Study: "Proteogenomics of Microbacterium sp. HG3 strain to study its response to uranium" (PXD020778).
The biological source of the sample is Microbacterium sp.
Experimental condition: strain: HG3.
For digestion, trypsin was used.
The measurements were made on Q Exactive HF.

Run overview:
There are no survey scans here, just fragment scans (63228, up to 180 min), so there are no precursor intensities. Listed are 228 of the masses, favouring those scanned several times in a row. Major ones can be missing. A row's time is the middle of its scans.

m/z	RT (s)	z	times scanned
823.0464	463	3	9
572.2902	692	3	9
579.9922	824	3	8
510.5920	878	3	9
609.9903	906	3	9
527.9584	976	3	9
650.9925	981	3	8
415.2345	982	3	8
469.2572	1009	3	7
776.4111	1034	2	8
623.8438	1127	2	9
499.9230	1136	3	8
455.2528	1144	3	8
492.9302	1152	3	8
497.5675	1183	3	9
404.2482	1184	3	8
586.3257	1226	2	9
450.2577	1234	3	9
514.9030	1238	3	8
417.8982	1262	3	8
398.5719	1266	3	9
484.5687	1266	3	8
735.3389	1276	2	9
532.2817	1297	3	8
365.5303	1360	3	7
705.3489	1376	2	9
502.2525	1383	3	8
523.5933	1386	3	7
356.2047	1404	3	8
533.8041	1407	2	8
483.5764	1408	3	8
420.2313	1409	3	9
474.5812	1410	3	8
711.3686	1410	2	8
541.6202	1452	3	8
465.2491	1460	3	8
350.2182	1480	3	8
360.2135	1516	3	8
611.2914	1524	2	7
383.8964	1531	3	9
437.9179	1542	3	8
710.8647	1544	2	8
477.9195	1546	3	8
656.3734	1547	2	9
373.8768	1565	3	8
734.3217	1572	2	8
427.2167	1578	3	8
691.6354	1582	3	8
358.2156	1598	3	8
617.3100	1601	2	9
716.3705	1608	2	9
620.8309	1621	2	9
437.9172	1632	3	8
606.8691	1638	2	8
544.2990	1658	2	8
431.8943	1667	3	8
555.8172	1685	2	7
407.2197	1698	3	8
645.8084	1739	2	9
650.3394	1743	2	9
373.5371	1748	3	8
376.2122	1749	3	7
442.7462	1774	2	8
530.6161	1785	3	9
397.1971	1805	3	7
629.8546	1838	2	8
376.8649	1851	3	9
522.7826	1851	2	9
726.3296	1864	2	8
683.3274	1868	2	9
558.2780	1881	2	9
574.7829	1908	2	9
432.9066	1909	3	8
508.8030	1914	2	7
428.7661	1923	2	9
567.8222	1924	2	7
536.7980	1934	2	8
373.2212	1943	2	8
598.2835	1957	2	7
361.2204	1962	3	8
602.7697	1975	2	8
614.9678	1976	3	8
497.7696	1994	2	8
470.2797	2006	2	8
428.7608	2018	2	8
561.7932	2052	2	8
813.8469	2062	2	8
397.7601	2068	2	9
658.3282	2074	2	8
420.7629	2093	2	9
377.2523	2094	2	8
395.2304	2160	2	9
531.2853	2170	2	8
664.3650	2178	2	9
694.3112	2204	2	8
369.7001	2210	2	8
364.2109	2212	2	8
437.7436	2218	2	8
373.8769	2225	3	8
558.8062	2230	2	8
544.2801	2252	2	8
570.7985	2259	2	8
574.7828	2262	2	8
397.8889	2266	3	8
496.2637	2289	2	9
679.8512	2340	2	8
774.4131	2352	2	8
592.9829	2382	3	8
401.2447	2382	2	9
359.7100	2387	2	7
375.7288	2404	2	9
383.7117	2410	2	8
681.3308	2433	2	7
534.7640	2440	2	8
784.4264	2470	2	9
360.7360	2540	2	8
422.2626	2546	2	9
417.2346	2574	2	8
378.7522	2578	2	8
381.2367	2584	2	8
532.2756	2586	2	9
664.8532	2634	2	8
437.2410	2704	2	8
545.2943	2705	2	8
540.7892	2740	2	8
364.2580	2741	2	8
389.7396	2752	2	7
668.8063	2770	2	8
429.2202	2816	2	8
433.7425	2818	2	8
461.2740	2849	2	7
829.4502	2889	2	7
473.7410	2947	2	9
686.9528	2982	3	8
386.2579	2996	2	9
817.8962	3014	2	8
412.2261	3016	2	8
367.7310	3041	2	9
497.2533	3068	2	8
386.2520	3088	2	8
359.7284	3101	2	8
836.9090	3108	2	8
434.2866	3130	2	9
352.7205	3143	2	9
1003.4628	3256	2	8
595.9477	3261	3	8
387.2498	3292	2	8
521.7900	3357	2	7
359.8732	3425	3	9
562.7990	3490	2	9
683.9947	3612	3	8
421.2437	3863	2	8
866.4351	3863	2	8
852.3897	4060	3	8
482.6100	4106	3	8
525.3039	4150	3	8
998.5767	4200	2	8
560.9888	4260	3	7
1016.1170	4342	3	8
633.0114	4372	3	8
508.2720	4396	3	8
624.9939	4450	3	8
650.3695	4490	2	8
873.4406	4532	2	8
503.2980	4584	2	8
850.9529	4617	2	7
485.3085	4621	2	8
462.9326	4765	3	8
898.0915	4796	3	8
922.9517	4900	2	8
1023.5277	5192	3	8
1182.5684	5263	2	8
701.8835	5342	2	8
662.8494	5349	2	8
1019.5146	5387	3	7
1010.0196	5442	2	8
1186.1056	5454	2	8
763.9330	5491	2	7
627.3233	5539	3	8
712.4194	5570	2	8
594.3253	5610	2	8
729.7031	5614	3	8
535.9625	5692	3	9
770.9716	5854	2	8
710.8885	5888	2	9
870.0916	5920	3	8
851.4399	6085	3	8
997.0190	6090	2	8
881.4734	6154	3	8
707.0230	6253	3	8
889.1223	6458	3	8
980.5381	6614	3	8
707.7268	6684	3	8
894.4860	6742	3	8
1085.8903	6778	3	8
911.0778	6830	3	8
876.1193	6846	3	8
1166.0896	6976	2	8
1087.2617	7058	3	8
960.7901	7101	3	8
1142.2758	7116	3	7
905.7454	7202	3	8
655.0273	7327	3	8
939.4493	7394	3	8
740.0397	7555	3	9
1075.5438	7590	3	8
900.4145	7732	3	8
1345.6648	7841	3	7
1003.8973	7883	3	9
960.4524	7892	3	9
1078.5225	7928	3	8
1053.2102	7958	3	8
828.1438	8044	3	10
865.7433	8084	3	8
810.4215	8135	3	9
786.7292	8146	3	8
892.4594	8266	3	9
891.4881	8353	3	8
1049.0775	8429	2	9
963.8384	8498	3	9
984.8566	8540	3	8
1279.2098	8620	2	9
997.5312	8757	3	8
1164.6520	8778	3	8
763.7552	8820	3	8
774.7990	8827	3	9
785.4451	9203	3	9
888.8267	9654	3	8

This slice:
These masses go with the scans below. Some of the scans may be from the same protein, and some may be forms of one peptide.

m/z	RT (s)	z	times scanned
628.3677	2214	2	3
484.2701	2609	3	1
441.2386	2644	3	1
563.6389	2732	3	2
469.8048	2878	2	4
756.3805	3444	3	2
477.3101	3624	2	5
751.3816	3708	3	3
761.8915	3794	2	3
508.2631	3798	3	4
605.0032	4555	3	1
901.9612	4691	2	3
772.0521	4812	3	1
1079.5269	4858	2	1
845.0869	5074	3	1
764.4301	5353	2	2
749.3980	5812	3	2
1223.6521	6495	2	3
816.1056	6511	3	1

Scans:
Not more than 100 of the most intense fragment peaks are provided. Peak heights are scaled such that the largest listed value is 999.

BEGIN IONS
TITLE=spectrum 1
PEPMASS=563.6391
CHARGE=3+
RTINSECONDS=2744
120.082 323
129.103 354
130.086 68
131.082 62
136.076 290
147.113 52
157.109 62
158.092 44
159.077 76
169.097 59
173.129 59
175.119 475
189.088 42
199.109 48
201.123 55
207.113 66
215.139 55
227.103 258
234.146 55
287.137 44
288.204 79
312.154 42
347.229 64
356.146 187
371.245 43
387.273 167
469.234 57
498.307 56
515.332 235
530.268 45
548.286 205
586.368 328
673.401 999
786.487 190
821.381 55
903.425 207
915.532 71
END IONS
Putative peptide: GKQYAPEEISAQVLR 98%
Matched peaks: internal SA-CO 131.08 | Imm-Y 136.08 | y1-H2O 157.11 | y1-NH3 158.09 | internal SA 159.08 | b2-NH3 169.10 | internal IS-CO 173.13 | y1 175.12 | internal PE-CO 199.11 | internal IS 201.12 | internal PE 227.10 | internal SAQ 287.14 | y2 288.20 | internal PEE 356.15 | y3 387.27 | internal PEEI 469.23 | y4-NH3 498.31 | y4 515.33 | b5 548.29 | y5 586.37 | y6 673.40 | y7 786.49 | b8 903.43 | y8 915.53

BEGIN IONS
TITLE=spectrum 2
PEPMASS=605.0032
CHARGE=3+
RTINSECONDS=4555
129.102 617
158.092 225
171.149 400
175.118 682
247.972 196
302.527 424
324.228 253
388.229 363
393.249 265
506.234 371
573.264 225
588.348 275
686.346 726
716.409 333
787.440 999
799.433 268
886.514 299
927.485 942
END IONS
Putative peptide: ERTGELLQVAQSLAAAR 99%
Matched peaks: y1-NH3 158.09 | y1 175.12 | y4 388.23 | b5 573.26 | y6 588.35 | b6 686.35 | y7 716.41 | y8 787.44 | b7 799.43 | y9 886.51 | b8 927.49

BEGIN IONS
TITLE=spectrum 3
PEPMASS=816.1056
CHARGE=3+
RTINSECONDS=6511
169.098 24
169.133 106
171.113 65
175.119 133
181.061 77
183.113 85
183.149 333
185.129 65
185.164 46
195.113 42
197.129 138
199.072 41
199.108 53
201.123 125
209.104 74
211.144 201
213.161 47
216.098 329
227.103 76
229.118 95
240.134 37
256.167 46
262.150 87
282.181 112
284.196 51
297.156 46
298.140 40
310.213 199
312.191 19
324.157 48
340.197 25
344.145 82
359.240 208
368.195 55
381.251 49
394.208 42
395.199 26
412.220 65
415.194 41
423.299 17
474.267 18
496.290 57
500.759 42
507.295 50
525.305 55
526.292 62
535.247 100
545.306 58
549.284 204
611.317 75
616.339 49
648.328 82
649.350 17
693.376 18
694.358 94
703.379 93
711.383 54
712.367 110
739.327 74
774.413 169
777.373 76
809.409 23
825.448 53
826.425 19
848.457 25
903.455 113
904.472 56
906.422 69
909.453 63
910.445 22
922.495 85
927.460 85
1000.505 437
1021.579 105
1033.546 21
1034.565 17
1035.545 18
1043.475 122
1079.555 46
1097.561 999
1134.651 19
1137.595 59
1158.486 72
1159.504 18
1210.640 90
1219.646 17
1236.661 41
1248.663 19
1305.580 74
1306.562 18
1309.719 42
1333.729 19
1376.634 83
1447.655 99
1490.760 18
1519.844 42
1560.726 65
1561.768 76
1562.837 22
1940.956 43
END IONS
Putative peptide: SQPVLWDTPLVLPPEASAADALR 50%; SQPVLWDTPIVLPPEASAADALR 50%
Mass alone cannot separate the I and L versions.
Matched peaks, taking the likeliest candidate: internal PV-CO 169.13 | internal TP-CO 171.11 | y1 175.12 | internal PL-CO 183.15 | internal AL 185.13 | internal VL-CO 185.16 | internal PP 195.11 | internal PV 197.13 | b2-NH3 199.07 | internal TP 199.11 | internal PL 211.14 | internal VL 213.16 | b2 216.10 | internal PE 227.10 | internal PEA 298.14 | internal PVL 310.21 | internal TPL 312.19 | internal PPE 324.16 | y3 359.24 | b4-H2O 394.21 | b4-NH3 395.20 | b4 412.22 | internal PLVL 423.30 | y4 474.27 | internal PVLW 496.29 | y10++ 500.76 | b5-H2O 507.30 | b5 525.31 | y5 545.31 | y11++ 549.28 | internal PVLWD 611.32 | y6 616.34 | b6-H2O 693.38 | b6-NH3 694.36 | y7 703.38 | b6 711.38 | internal PVLWDT 712.37 | y8 774.41 | y9 903.46 | b8-H2O 909.45 | b8 927.46 | y10 1000.51 | y11-H2O 1079.56 | y11 1097.56 | b10 1137.60 | y12 1210.64 | b11-NH3 1219.65 | b11 1236.66 | y13 1309.72 | y15 1519.84

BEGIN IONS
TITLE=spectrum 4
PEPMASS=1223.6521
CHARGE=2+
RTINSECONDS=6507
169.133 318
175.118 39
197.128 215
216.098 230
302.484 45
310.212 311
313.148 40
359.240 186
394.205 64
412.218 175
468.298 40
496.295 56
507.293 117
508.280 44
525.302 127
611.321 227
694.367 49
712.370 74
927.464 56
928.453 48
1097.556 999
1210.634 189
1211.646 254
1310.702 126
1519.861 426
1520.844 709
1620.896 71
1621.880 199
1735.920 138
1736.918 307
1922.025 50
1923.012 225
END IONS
Putative peptide: SQPVLWDTPLVLPPEASAADALR 50%; SQPVLWDTPIVLPPEASAADALR 50%
Mass alone cannot separate the I and L versions.
Matched peaks, taking the likeliest candidate: internal PV-CO 169.13 | y1 175.12 | internal PV 197.13 | b2 216.10 | internal PVL 310.21 | b3 313.15 | y3 359.24 | b4-H2O 394.21 | b4 412.22 | b5-H2O 507.29 | b5-NH3 508.28 | b5 525.30 | internal PVLWD 611.32 | internal PVLWDT 712.37 | b8 927.46 | y11 1097.56 | y12 1210.63 | y12 M+1 1211.65 | y16 1620.90 | y17 1735.92

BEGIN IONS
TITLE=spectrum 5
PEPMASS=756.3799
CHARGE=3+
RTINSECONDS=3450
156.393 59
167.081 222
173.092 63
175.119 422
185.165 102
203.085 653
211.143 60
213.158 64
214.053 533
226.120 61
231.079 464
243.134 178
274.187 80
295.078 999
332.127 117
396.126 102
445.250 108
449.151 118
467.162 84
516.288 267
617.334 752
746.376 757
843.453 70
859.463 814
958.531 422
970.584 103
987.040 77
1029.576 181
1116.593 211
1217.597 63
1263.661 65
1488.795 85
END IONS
Putative peptide: M(+15.99)M(+15.99)TAVGRPQFSAVLETAQAAR 99%
Matched peaks: internal TA 173.09 | y1 175.12 | internal VL-CO 185.17 | internal VL 213.16 | internal PQ 226.12 | b2-CH4SO 231.08 | internal LE 243.13 | b2 295.08 | b3-CH4SO 332.13 | b3 396.13 | y4 445.25 | b4-H2O 449.15 | b4 467.16 | y5 516.29 | y6 617.33 | y7 746.38 | y8 859.46 | y9 958.53 | y19++ 987.04 | y10 1029.58 | y11 1116.59 | y12 1263.66 | y14 1488.80

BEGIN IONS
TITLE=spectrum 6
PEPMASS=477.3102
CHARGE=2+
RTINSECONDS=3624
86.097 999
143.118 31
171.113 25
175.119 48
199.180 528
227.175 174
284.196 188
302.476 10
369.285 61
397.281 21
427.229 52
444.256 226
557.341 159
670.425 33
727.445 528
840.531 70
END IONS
Putative peptide: ILGILPATR 99%
Matched peaks: Imm-L/I 86.10 | internal LG-CO 143.12 | internal LG 171.11 | y1 175.12 | a2 199.18 | b2 227.18 | b3 284.20 | a4 369.29 | b4 397.28 | y4-NH3 427.23 | y4 444.26 | y5 557.34 | y6 670.43 | y7 727.45 | y8 840.53

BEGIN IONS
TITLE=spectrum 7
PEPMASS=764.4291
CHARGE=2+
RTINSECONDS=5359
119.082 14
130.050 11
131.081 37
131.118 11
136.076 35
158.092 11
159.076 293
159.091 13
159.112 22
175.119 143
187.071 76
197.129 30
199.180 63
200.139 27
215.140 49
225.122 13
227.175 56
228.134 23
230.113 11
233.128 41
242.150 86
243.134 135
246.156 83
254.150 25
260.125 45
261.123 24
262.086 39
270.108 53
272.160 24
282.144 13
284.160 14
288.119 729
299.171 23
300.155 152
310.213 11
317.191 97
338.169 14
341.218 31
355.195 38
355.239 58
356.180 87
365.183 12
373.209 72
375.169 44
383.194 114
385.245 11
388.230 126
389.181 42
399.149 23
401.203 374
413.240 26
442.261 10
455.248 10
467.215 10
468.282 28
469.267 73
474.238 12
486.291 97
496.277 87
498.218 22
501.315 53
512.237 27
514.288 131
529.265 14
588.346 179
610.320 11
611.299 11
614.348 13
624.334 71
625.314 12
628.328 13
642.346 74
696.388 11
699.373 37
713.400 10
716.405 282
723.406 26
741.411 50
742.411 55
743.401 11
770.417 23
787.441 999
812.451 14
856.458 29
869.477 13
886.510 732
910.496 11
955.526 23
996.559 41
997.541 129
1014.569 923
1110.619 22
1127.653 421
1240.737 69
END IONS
Against scan 2, the neutral mass is about 285.14 Da lighter. The peaks in common include scan 2's y1, y4, y6, y7, y8 and y9. Shifted by that mass: that scan's b5 to 288.12 (b3 here), b6 to 401.20 (b4 here), b7 to 514.29 (b5 here), b8 to 642.35 (b6 here).
Putative peptide: TGELLQVAQSLAAAR 99%
Matched peaks: a2 131.08 | y1-NH3 158.09 | b2 159.08 | y1 175.12 | internal GE 187.07 | internal LL-CO 199.18 | internal QV-CO 200.14 | internal EL-CO 215.14 | internal EL-H2O 225.12 | internal LL 227.18 | internal QV 228.13 | internal LQ 242.15 | internal EL 243.13 | y2 246.16 | internal SLA-H2O 254.15 | a3 260.13 | b3-H2O 270.11 | internal SLA 272.16 | internal GEL-H2O 282.14 | b3 288.12 | internal QVA 299.17 | internal GEL 300.16 | y3 317.19 | internal LQV 341.22 | a4 373.21 | b4-H2O 383.19 | y4 388.23 | b4 401.20 | internal GELL 413.24 | a5 486.29 | b5-H2O 496.28 | y5 501.32 | b5 514.29 | y6 588.35 | a6 614.35 | b6-H2O 624.33 | b6-NH3 625.31 | b6 642.35 | y7-NH3 699.37 | y7 716.41 | b7-H2O 723.41 | b7 741.41 | y8-NH3 770.42 | y8 787.44 | b8 812.45 | y9-NH3 869.48 | y9 886.51 | y10-H2O 996.56 | y10-NH3 997.54 | y10 1014.57 | y11-NH3 1110.62 | y11 1127.65 | y12 1240.74

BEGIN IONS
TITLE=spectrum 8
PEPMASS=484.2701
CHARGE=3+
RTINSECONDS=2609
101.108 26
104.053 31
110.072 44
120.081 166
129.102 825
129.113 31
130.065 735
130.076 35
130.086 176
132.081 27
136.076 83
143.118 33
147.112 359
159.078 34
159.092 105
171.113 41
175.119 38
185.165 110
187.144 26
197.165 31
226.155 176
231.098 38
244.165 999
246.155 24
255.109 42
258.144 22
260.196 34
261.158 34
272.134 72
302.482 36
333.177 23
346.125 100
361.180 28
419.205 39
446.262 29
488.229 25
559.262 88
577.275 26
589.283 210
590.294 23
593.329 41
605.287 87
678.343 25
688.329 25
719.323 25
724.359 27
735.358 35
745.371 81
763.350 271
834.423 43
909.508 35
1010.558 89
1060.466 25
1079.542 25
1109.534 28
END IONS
Putative peptide: KLVDDASKFLGEK via the M+1 peak 85%
Matched peaks: a1 101.11 | Imm-F 120.08 | y1-H2O 129.10 | y1-NH3 130.09 | y1 147.11 | y2-H2O 258.14 | y3 333.18 | y4 446.26 | y5 593.33 | y10 1109.53

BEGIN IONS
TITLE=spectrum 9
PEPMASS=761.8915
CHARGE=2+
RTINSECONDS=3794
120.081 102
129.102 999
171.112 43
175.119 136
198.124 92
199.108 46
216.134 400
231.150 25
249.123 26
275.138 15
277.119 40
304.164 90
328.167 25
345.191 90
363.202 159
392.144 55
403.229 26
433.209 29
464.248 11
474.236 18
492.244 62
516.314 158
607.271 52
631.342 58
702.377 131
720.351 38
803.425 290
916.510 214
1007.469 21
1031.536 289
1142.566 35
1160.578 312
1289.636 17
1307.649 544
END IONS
Putative peptide: SKFEDLTADLVER 99%
Matched peaks: Imm-F 120.08 | y1 175.12 | b2-H2O 198.12 | b2-NH3 199.11 | b2 216.13 | internal FE-CO 249.12 | internal FE 277.12 | y2 304.16 | b3-H2O 345.19 | b3 363.20 | internal FED 392.14 | y3 403.23 | a4 464.25 | b4-H2O 474.24 | b4 492.24 | y4 516.31 | b5 607.27 | y5 631.34 | y6 702.38 | b6 720.35 | y7 803.43 | y8 916.51 | b9 1007.47 | y9 1031.54 | y10-H2O 1142.57 | y10 1160.58 | y11-H2O 1289.64 | y11 1307.65

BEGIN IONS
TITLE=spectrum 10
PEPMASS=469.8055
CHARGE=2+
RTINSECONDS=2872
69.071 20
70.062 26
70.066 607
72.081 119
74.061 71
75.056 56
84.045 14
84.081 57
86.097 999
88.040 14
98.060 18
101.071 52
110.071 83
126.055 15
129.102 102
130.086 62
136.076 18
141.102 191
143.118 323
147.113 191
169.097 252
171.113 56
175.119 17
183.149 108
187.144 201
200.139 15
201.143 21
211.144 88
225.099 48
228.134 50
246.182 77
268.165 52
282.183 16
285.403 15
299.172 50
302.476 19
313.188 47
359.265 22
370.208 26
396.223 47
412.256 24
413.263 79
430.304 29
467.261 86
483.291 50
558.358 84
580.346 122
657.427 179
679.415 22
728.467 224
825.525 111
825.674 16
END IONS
Putative peptide: IPAVQALVK 99%
Matched peaks: Imm-P 70.07 | Imm-V 72.08 | Imm-Q-NH3 84.05 | Imm-K-NH3 84.08 | Imm-L/I 86.10 | Imm-Q 101.07 | y1-H2O 129.10 | y1-NH3 130.09 | internal PA-CO 141.10 | internal AV-CO 143.12 | y1 147.11 | internal PA 169.10 | internal AV 171.11 | a2 183.15 | internal VQ-CO 200.14 | b2 211.14 | internal VQ 228.13 | y2 246.18 | internal PAV 268.17 | b3 282.18 | internal AVQ 299.17 | internal QAL 313.19 | y3 359.27 | internal AVQA 370.21 | internal PAVQ 396.22 | internal VQAL 412.26 | y8++ 413.26 | y4 430.30 | internal PAVQA 467.26 | y5 558.36 | b6 580.35 | y6 657.43 | y7 728.47 | y8 825.53

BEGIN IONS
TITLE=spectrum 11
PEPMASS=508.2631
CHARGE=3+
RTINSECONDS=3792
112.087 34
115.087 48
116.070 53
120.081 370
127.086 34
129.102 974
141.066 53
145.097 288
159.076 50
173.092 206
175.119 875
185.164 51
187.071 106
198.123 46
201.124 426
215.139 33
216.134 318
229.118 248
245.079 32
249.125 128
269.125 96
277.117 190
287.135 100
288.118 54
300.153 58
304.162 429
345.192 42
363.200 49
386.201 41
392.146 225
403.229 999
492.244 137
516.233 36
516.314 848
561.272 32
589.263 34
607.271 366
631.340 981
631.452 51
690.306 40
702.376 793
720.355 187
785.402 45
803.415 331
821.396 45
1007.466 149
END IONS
The same neutral mass as scan 9, in a different charge state and at about the same time. Shared peaks include that scan's b6, b9, y1, y2, y3, y4, y5 and y6.
Putative peptide: SKFEDLTADLVER 99%
Matched peaks: Imm-R-NH3 112.09 | Imm-F 120.08 | internal TA-CO 145.10 | internal AD-CO 159.08 | internal TA 173.09 | y1 175.12 | internal AD 187.07 | b2-H2O 198.12 | internal DL-CO 201.12 | internal LT 215.14 | b2 216.13 | internal DL 229.12 | internal ED 245.08 | internal FE-CO 249.13 | internal FE 277.12 | y2-NH3 287.14 | internal TAD 288.12 | internal ADL 300.15 | y2 304.16 | b3-H2O 345.19 | b3 363.20 | y3-NH3 386.20 | internal FED 392.15 | y3 403.23 | b4 492.24 | y4 516.31 | b5-H2O 589.26 | b5 607.27 | y5 631.34 | y6 702.38 | b6 720.36 | b7 821.40 | b9 1007.47

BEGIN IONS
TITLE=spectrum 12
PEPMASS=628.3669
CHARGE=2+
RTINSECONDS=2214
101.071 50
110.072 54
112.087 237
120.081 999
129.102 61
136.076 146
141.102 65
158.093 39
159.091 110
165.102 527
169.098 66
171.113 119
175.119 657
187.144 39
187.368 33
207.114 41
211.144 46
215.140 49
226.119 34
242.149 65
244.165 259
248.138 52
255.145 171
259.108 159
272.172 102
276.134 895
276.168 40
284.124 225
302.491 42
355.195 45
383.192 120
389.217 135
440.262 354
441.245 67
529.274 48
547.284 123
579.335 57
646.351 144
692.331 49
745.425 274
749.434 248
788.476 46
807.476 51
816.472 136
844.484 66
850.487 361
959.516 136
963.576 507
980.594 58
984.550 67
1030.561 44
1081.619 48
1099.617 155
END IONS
Putative peptide: FQLTGIRPAPR 99%
Matched peaks: Imm-Q 101.07 | Imm-R-NH3 112.09 | Imm-F 120.08 | internal PA-CO 141.10 | y1-NH3 158.09 | internal PA 169.10 | internal GI 171.11 | y1 175.12 | internal LT-CO 187.14 | internal LT 215.14 | internal QL 242.15 | a2 248.14 | y2-NH3 255.15 | b2-NH3 259.11 | y2 272.17 | b2 276.13 | b3 389.22 | y4 440.26 | b5-H2O 529.27 | b5 547.28 | y5-NH3 579.34 | y7-NH3 749.43 | a7 788.48 | b7 816.47 | y8-NH3 850.49 | y9-NH3 963.58 | y9 980.59 | b9 984.55 | b10 1081.62

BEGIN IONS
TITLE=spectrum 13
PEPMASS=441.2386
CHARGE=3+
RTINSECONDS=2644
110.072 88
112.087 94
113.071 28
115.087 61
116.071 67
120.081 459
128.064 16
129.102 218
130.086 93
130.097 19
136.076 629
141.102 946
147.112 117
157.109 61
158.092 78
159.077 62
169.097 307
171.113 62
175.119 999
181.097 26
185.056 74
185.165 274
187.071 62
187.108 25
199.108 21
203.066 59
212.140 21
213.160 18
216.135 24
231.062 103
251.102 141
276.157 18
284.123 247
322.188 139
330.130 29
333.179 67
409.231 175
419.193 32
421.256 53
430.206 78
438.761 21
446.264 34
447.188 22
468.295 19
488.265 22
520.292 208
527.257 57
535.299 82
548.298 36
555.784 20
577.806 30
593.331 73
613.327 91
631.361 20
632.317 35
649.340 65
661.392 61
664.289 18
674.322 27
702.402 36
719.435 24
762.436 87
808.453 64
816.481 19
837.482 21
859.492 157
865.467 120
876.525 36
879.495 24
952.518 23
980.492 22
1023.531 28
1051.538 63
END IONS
Putative peptide: LVDDASKFLGEK 99%
Matched peaks: Imm-F 120.08 | y1-H2O 129.10 | y1-NH3 130.09 | y1 147.11 | a2 185.17 | b2 213.16 | y2 276.16 | y3 333.18 | b8-NH3++ 430.21 | y4 446.26 | y5 593.33 | y7 808.45 | y8 879.50

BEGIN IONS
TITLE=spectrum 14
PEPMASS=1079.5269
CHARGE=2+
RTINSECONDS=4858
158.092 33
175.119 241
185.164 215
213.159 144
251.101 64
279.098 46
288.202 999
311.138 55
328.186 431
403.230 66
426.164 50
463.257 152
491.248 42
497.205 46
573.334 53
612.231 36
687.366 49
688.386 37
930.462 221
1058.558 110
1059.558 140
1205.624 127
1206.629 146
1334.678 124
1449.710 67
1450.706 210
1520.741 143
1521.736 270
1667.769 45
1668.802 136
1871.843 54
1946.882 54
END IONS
Putative peptide: LVDYFADEFKNENGIDLR 99%
Matched peaks: y1-NH3 158.09 | y1 175.12 | a2 185.16 | b2 213.16 | internal DY-CO 251.10 | internal DY 279.10 | y2 288.20 | internal YF 311.14 | b3 328.19 | y3 403.23 | internal DYF 426.16 | a4 463.26 | b4 491.25 | internal DYFA 497.21 | y5 573.33 | y8 930.46 | y9 1058.56 | y9 M+1 1059.56 | y10 1205.62 | y10 M+1 1206.63 | y11 1334.68 | y12 1449.71 | y13 1520.74

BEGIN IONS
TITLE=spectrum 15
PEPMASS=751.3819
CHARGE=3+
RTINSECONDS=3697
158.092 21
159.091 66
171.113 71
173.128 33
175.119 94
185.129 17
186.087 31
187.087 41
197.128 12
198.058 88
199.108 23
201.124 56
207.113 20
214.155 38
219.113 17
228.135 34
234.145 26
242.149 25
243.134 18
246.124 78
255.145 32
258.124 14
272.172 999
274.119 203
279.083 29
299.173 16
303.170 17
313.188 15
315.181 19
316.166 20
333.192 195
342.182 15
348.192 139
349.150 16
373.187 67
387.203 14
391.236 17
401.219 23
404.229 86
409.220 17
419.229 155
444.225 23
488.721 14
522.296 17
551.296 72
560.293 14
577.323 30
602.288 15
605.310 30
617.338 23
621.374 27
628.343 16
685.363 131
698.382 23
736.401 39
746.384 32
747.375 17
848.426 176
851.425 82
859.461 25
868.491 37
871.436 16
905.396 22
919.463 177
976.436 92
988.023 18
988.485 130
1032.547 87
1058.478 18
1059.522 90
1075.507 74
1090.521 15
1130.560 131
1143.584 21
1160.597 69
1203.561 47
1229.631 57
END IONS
Putative peptide: M(+15.99)MTAVGRPQFSAVLETAQAAR via the M+1 peak 65%
Matched peaks: y1-NH3 158.09 | y1 175.12 | b2 279.08 | y6 617.34 | y7 746.38 | y8 859.46 | b9 988.49
Looks chimeric with: SWVAAHDDVLSFR [z=2] - b2 274.12 | b3 373.19 | y3 409.22 | b4 444.23 | y5 621.37 | y6 736.40 | y7 851.43 | y9 1059.52 | y10 1130.56 | y11 1229.63

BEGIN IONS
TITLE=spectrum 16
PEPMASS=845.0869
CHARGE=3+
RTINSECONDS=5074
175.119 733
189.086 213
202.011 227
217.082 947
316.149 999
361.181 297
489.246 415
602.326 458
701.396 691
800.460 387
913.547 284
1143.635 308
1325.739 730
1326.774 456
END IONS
Putative peptide: SEVFSTAEDNQPSVEIVVLQGER 90%
Matched peaks: y1 175.12 | a2 189.09 | b2 217.08 | b3 316.15 | y3 361.18 | y4 489.25 | y5 602.33 | y6 701.40 | y7 800.46 | y8 913.55 | y12 1325.74

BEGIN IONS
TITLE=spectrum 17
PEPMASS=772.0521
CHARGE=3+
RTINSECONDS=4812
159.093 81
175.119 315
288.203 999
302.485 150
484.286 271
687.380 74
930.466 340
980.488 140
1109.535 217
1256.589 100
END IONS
Relative to scan 14, this peptide measures about 156.10 Da heavier. Shared peaks include scan 14's y1, y2 and y8. Moved by the same mass: scan 14's b3 to 484.29 (b4 here).
Putative peptide: RLVDYFADEFKNENGIDLR 90%
Matched peaks: y1 175.12 | y2 288.20 | b4 484.29 | y6 687.38 | y8 930.47 | b8 980.49 | b9 1109.54 | b10 1256.59

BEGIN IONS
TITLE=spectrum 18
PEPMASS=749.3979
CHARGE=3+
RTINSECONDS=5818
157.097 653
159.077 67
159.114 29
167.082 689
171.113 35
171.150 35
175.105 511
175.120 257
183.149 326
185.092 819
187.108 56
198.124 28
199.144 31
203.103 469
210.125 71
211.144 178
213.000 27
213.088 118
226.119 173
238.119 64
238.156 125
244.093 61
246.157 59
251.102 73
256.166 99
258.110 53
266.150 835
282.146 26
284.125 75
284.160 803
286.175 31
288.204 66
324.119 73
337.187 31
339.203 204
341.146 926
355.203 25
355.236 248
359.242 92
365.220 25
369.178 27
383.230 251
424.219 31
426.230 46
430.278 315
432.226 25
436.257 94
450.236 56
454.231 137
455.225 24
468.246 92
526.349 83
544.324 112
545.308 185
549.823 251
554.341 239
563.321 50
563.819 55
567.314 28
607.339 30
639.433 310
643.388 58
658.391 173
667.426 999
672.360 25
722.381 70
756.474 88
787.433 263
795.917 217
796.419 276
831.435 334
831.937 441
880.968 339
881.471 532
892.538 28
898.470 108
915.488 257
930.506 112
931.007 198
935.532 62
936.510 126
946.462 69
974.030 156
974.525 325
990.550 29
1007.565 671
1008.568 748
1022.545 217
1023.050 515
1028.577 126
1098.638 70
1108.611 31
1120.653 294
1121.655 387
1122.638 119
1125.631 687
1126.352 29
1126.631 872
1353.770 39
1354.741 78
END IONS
Putative peptide: TTPSVVAFTEDGERLVGQLAR 99%
Matched peaks: a2 175.11 | y1 175.12 | b2-H2O 185.09 | b2 203.10 | y2 246.16 | internal PSV-H2O 266.15 | b3-H2O 282.15 | internal PSV 284.16 | internal SVV 286.18 | y3 359.24 | b4-H2O 369.18 | internal PSVV 383.23 | b5-H2O 468.25 | y5 544.32 | y10++ 549.82 | b6-H2O 567.31 | y11++ 607.34 | y6 643.39 | y13++ 722.38 | y7 756.47 | y14++ 795.92 | y14++ M+1 796.42 | y15++ 831.44 | y15++ M+1 831.94 | y16++ 880.97 | y16++ M+1 881.47 | y17++ 930.51 | y17++ M+1 931.01 | y18++ 974.03 | y18++ M+1 974.53 | y19++ 1022.55 | y19++ M+1 1023.05 | y10 1098.64
Looks chimeric with: RGALGVLPQDLPLQELDAAIR [z=3] - y2 288.20 | y4 430.28 | y5 545.31 | b6 554.34 | y6 658.39 | b7 667.43 | y7 787.43 | b9 892.54 | y8 915.49 | b10 1007.57 | y9 1028.58 | b11 1120.65 | y10 1125.63

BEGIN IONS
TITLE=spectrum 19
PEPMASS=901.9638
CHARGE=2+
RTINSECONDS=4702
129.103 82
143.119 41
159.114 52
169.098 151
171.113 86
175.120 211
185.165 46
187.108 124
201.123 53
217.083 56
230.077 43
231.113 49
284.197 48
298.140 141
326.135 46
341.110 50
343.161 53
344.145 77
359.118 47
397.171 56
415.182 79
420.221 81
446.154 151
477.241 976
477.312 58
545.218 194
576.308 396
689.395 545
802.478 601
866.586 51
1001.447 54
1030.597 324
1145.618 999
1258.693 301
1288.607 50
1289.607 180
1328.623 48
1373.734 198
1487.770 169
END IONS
Putative peptide: VSENDIDEVILVGGSTR 99%
Matched peaks: a2 159.11 | b2-H2O 169.10 | y1 175.12 | b2 187.11 | internal SE 217.08 | internal ND 230.08 | b3-H2O 298.14 | internal END-H2O 341.11 | internal NDI 343.16 | internal DID 344.15 | internal END 359.12 | y4 420.22 | internal SEND 446.15 | y5 477.24 | b5 545.22 | y6 576.31 | y7 689.40 | y8 802.48 | b9 1001.45 | y10 1030.60 | y11 1145.62 | y12 1258.69 | y13 1373.73 | y14 1487.77

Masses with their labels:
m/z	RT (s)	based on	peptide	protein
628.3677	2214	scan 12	FQLTGIRPAPR	Chaperone protein DnaK (A0A4Y4B509)
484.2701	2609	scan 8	KLVDDASKFLGEK via the M+1 peak	Chaperone protein DnaK (A0A4Y4B509)
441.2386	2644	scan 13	LVDDASKFLGEK	Chaperone protein DnaK (A0A4Y4B509)
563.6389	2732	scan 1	GKQYAPEEISAQVLR	Chaperone protein DnaK (A0A4Y4B509)
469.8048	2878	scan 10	IPAVQALVK	Chaperone protein DnaK (A0A4Y4B509)
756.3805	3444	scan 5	M(+15.99)M(+15.99)TAVGRPQFSAVLETAQAAR	guaB1
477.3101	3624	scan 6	ILGILPATR	guaB1
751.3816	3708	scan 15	M(+15.99)MTAVGRPQFSAVLETAQAAR via the M+1 peak (uncertain)	guaB1, if the peptide is right
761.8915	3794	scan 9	SKFEDLTADLVER	Chaperone protein DnaK (A0A4Y4B509)
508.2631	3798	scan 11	SKFEDLTADLVER	Chaperone protein DnaK (A0A4Y4B509)
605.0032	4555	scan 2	ERTGELLQVAQSLAAAR	Chaperone protein DnaK (A0A4Y4B509)
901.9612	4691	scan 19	VSENDIDEVILVGGSTR	Chaperone protein DnaK (A0A4Y4B509)
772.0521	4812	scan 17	RLVDYFADEFKNENGIDLR	Chaperone protein DnaK (A0A4Y4B509)
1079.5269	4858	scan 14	LVDYFADEFKNENGIDLR	Chaperone protein DnaK (A0A4Y4B509)
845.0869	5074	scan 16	SEVFSTAEDNQPSVEIVVLQGER	Chaperone protein DnaK (A0A4Y4B509)
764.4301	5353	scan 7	TGELLQVAQSLAAAR	Chaperone protein DnaK (A0A4Y4B509)
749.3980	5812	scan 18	TTPSVVAFTEDGERLVGQLAR	Chaperone protein DnaK (A0A4Y4B509)
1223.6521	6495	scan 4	SQPVLWDTPLVLPPEASAADALR (I or L uncertain)	guaB1
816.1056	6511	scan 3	SQPVLWDTPLVLPPEASAADALR (I or L uncertain)	guaB1

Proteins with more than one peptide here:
- Scans 1, 2, 7, 8, 9, 10, 11, 12, 13, 14, 16, 17, 18 and 19: 13 peptides of Chaperone protein DnaK (dnaK_1, A0A4Y4B509, Microbacterium maritypicum). These scans cover residues 35-55, 105-132, 228-246, 296-308, 322-347, 417-439, 451-461 and 581-597 of its 621 residues.
- Scans 3, 4, 5 and 6: 3 peptides of GMP reductase (guaB1, A0AAJ5V6T2, Microbacterium maritypicum). These scans cover residues 90-112, 136-144 and 312-332 of its 484 residues. Scan 15 may belong here too.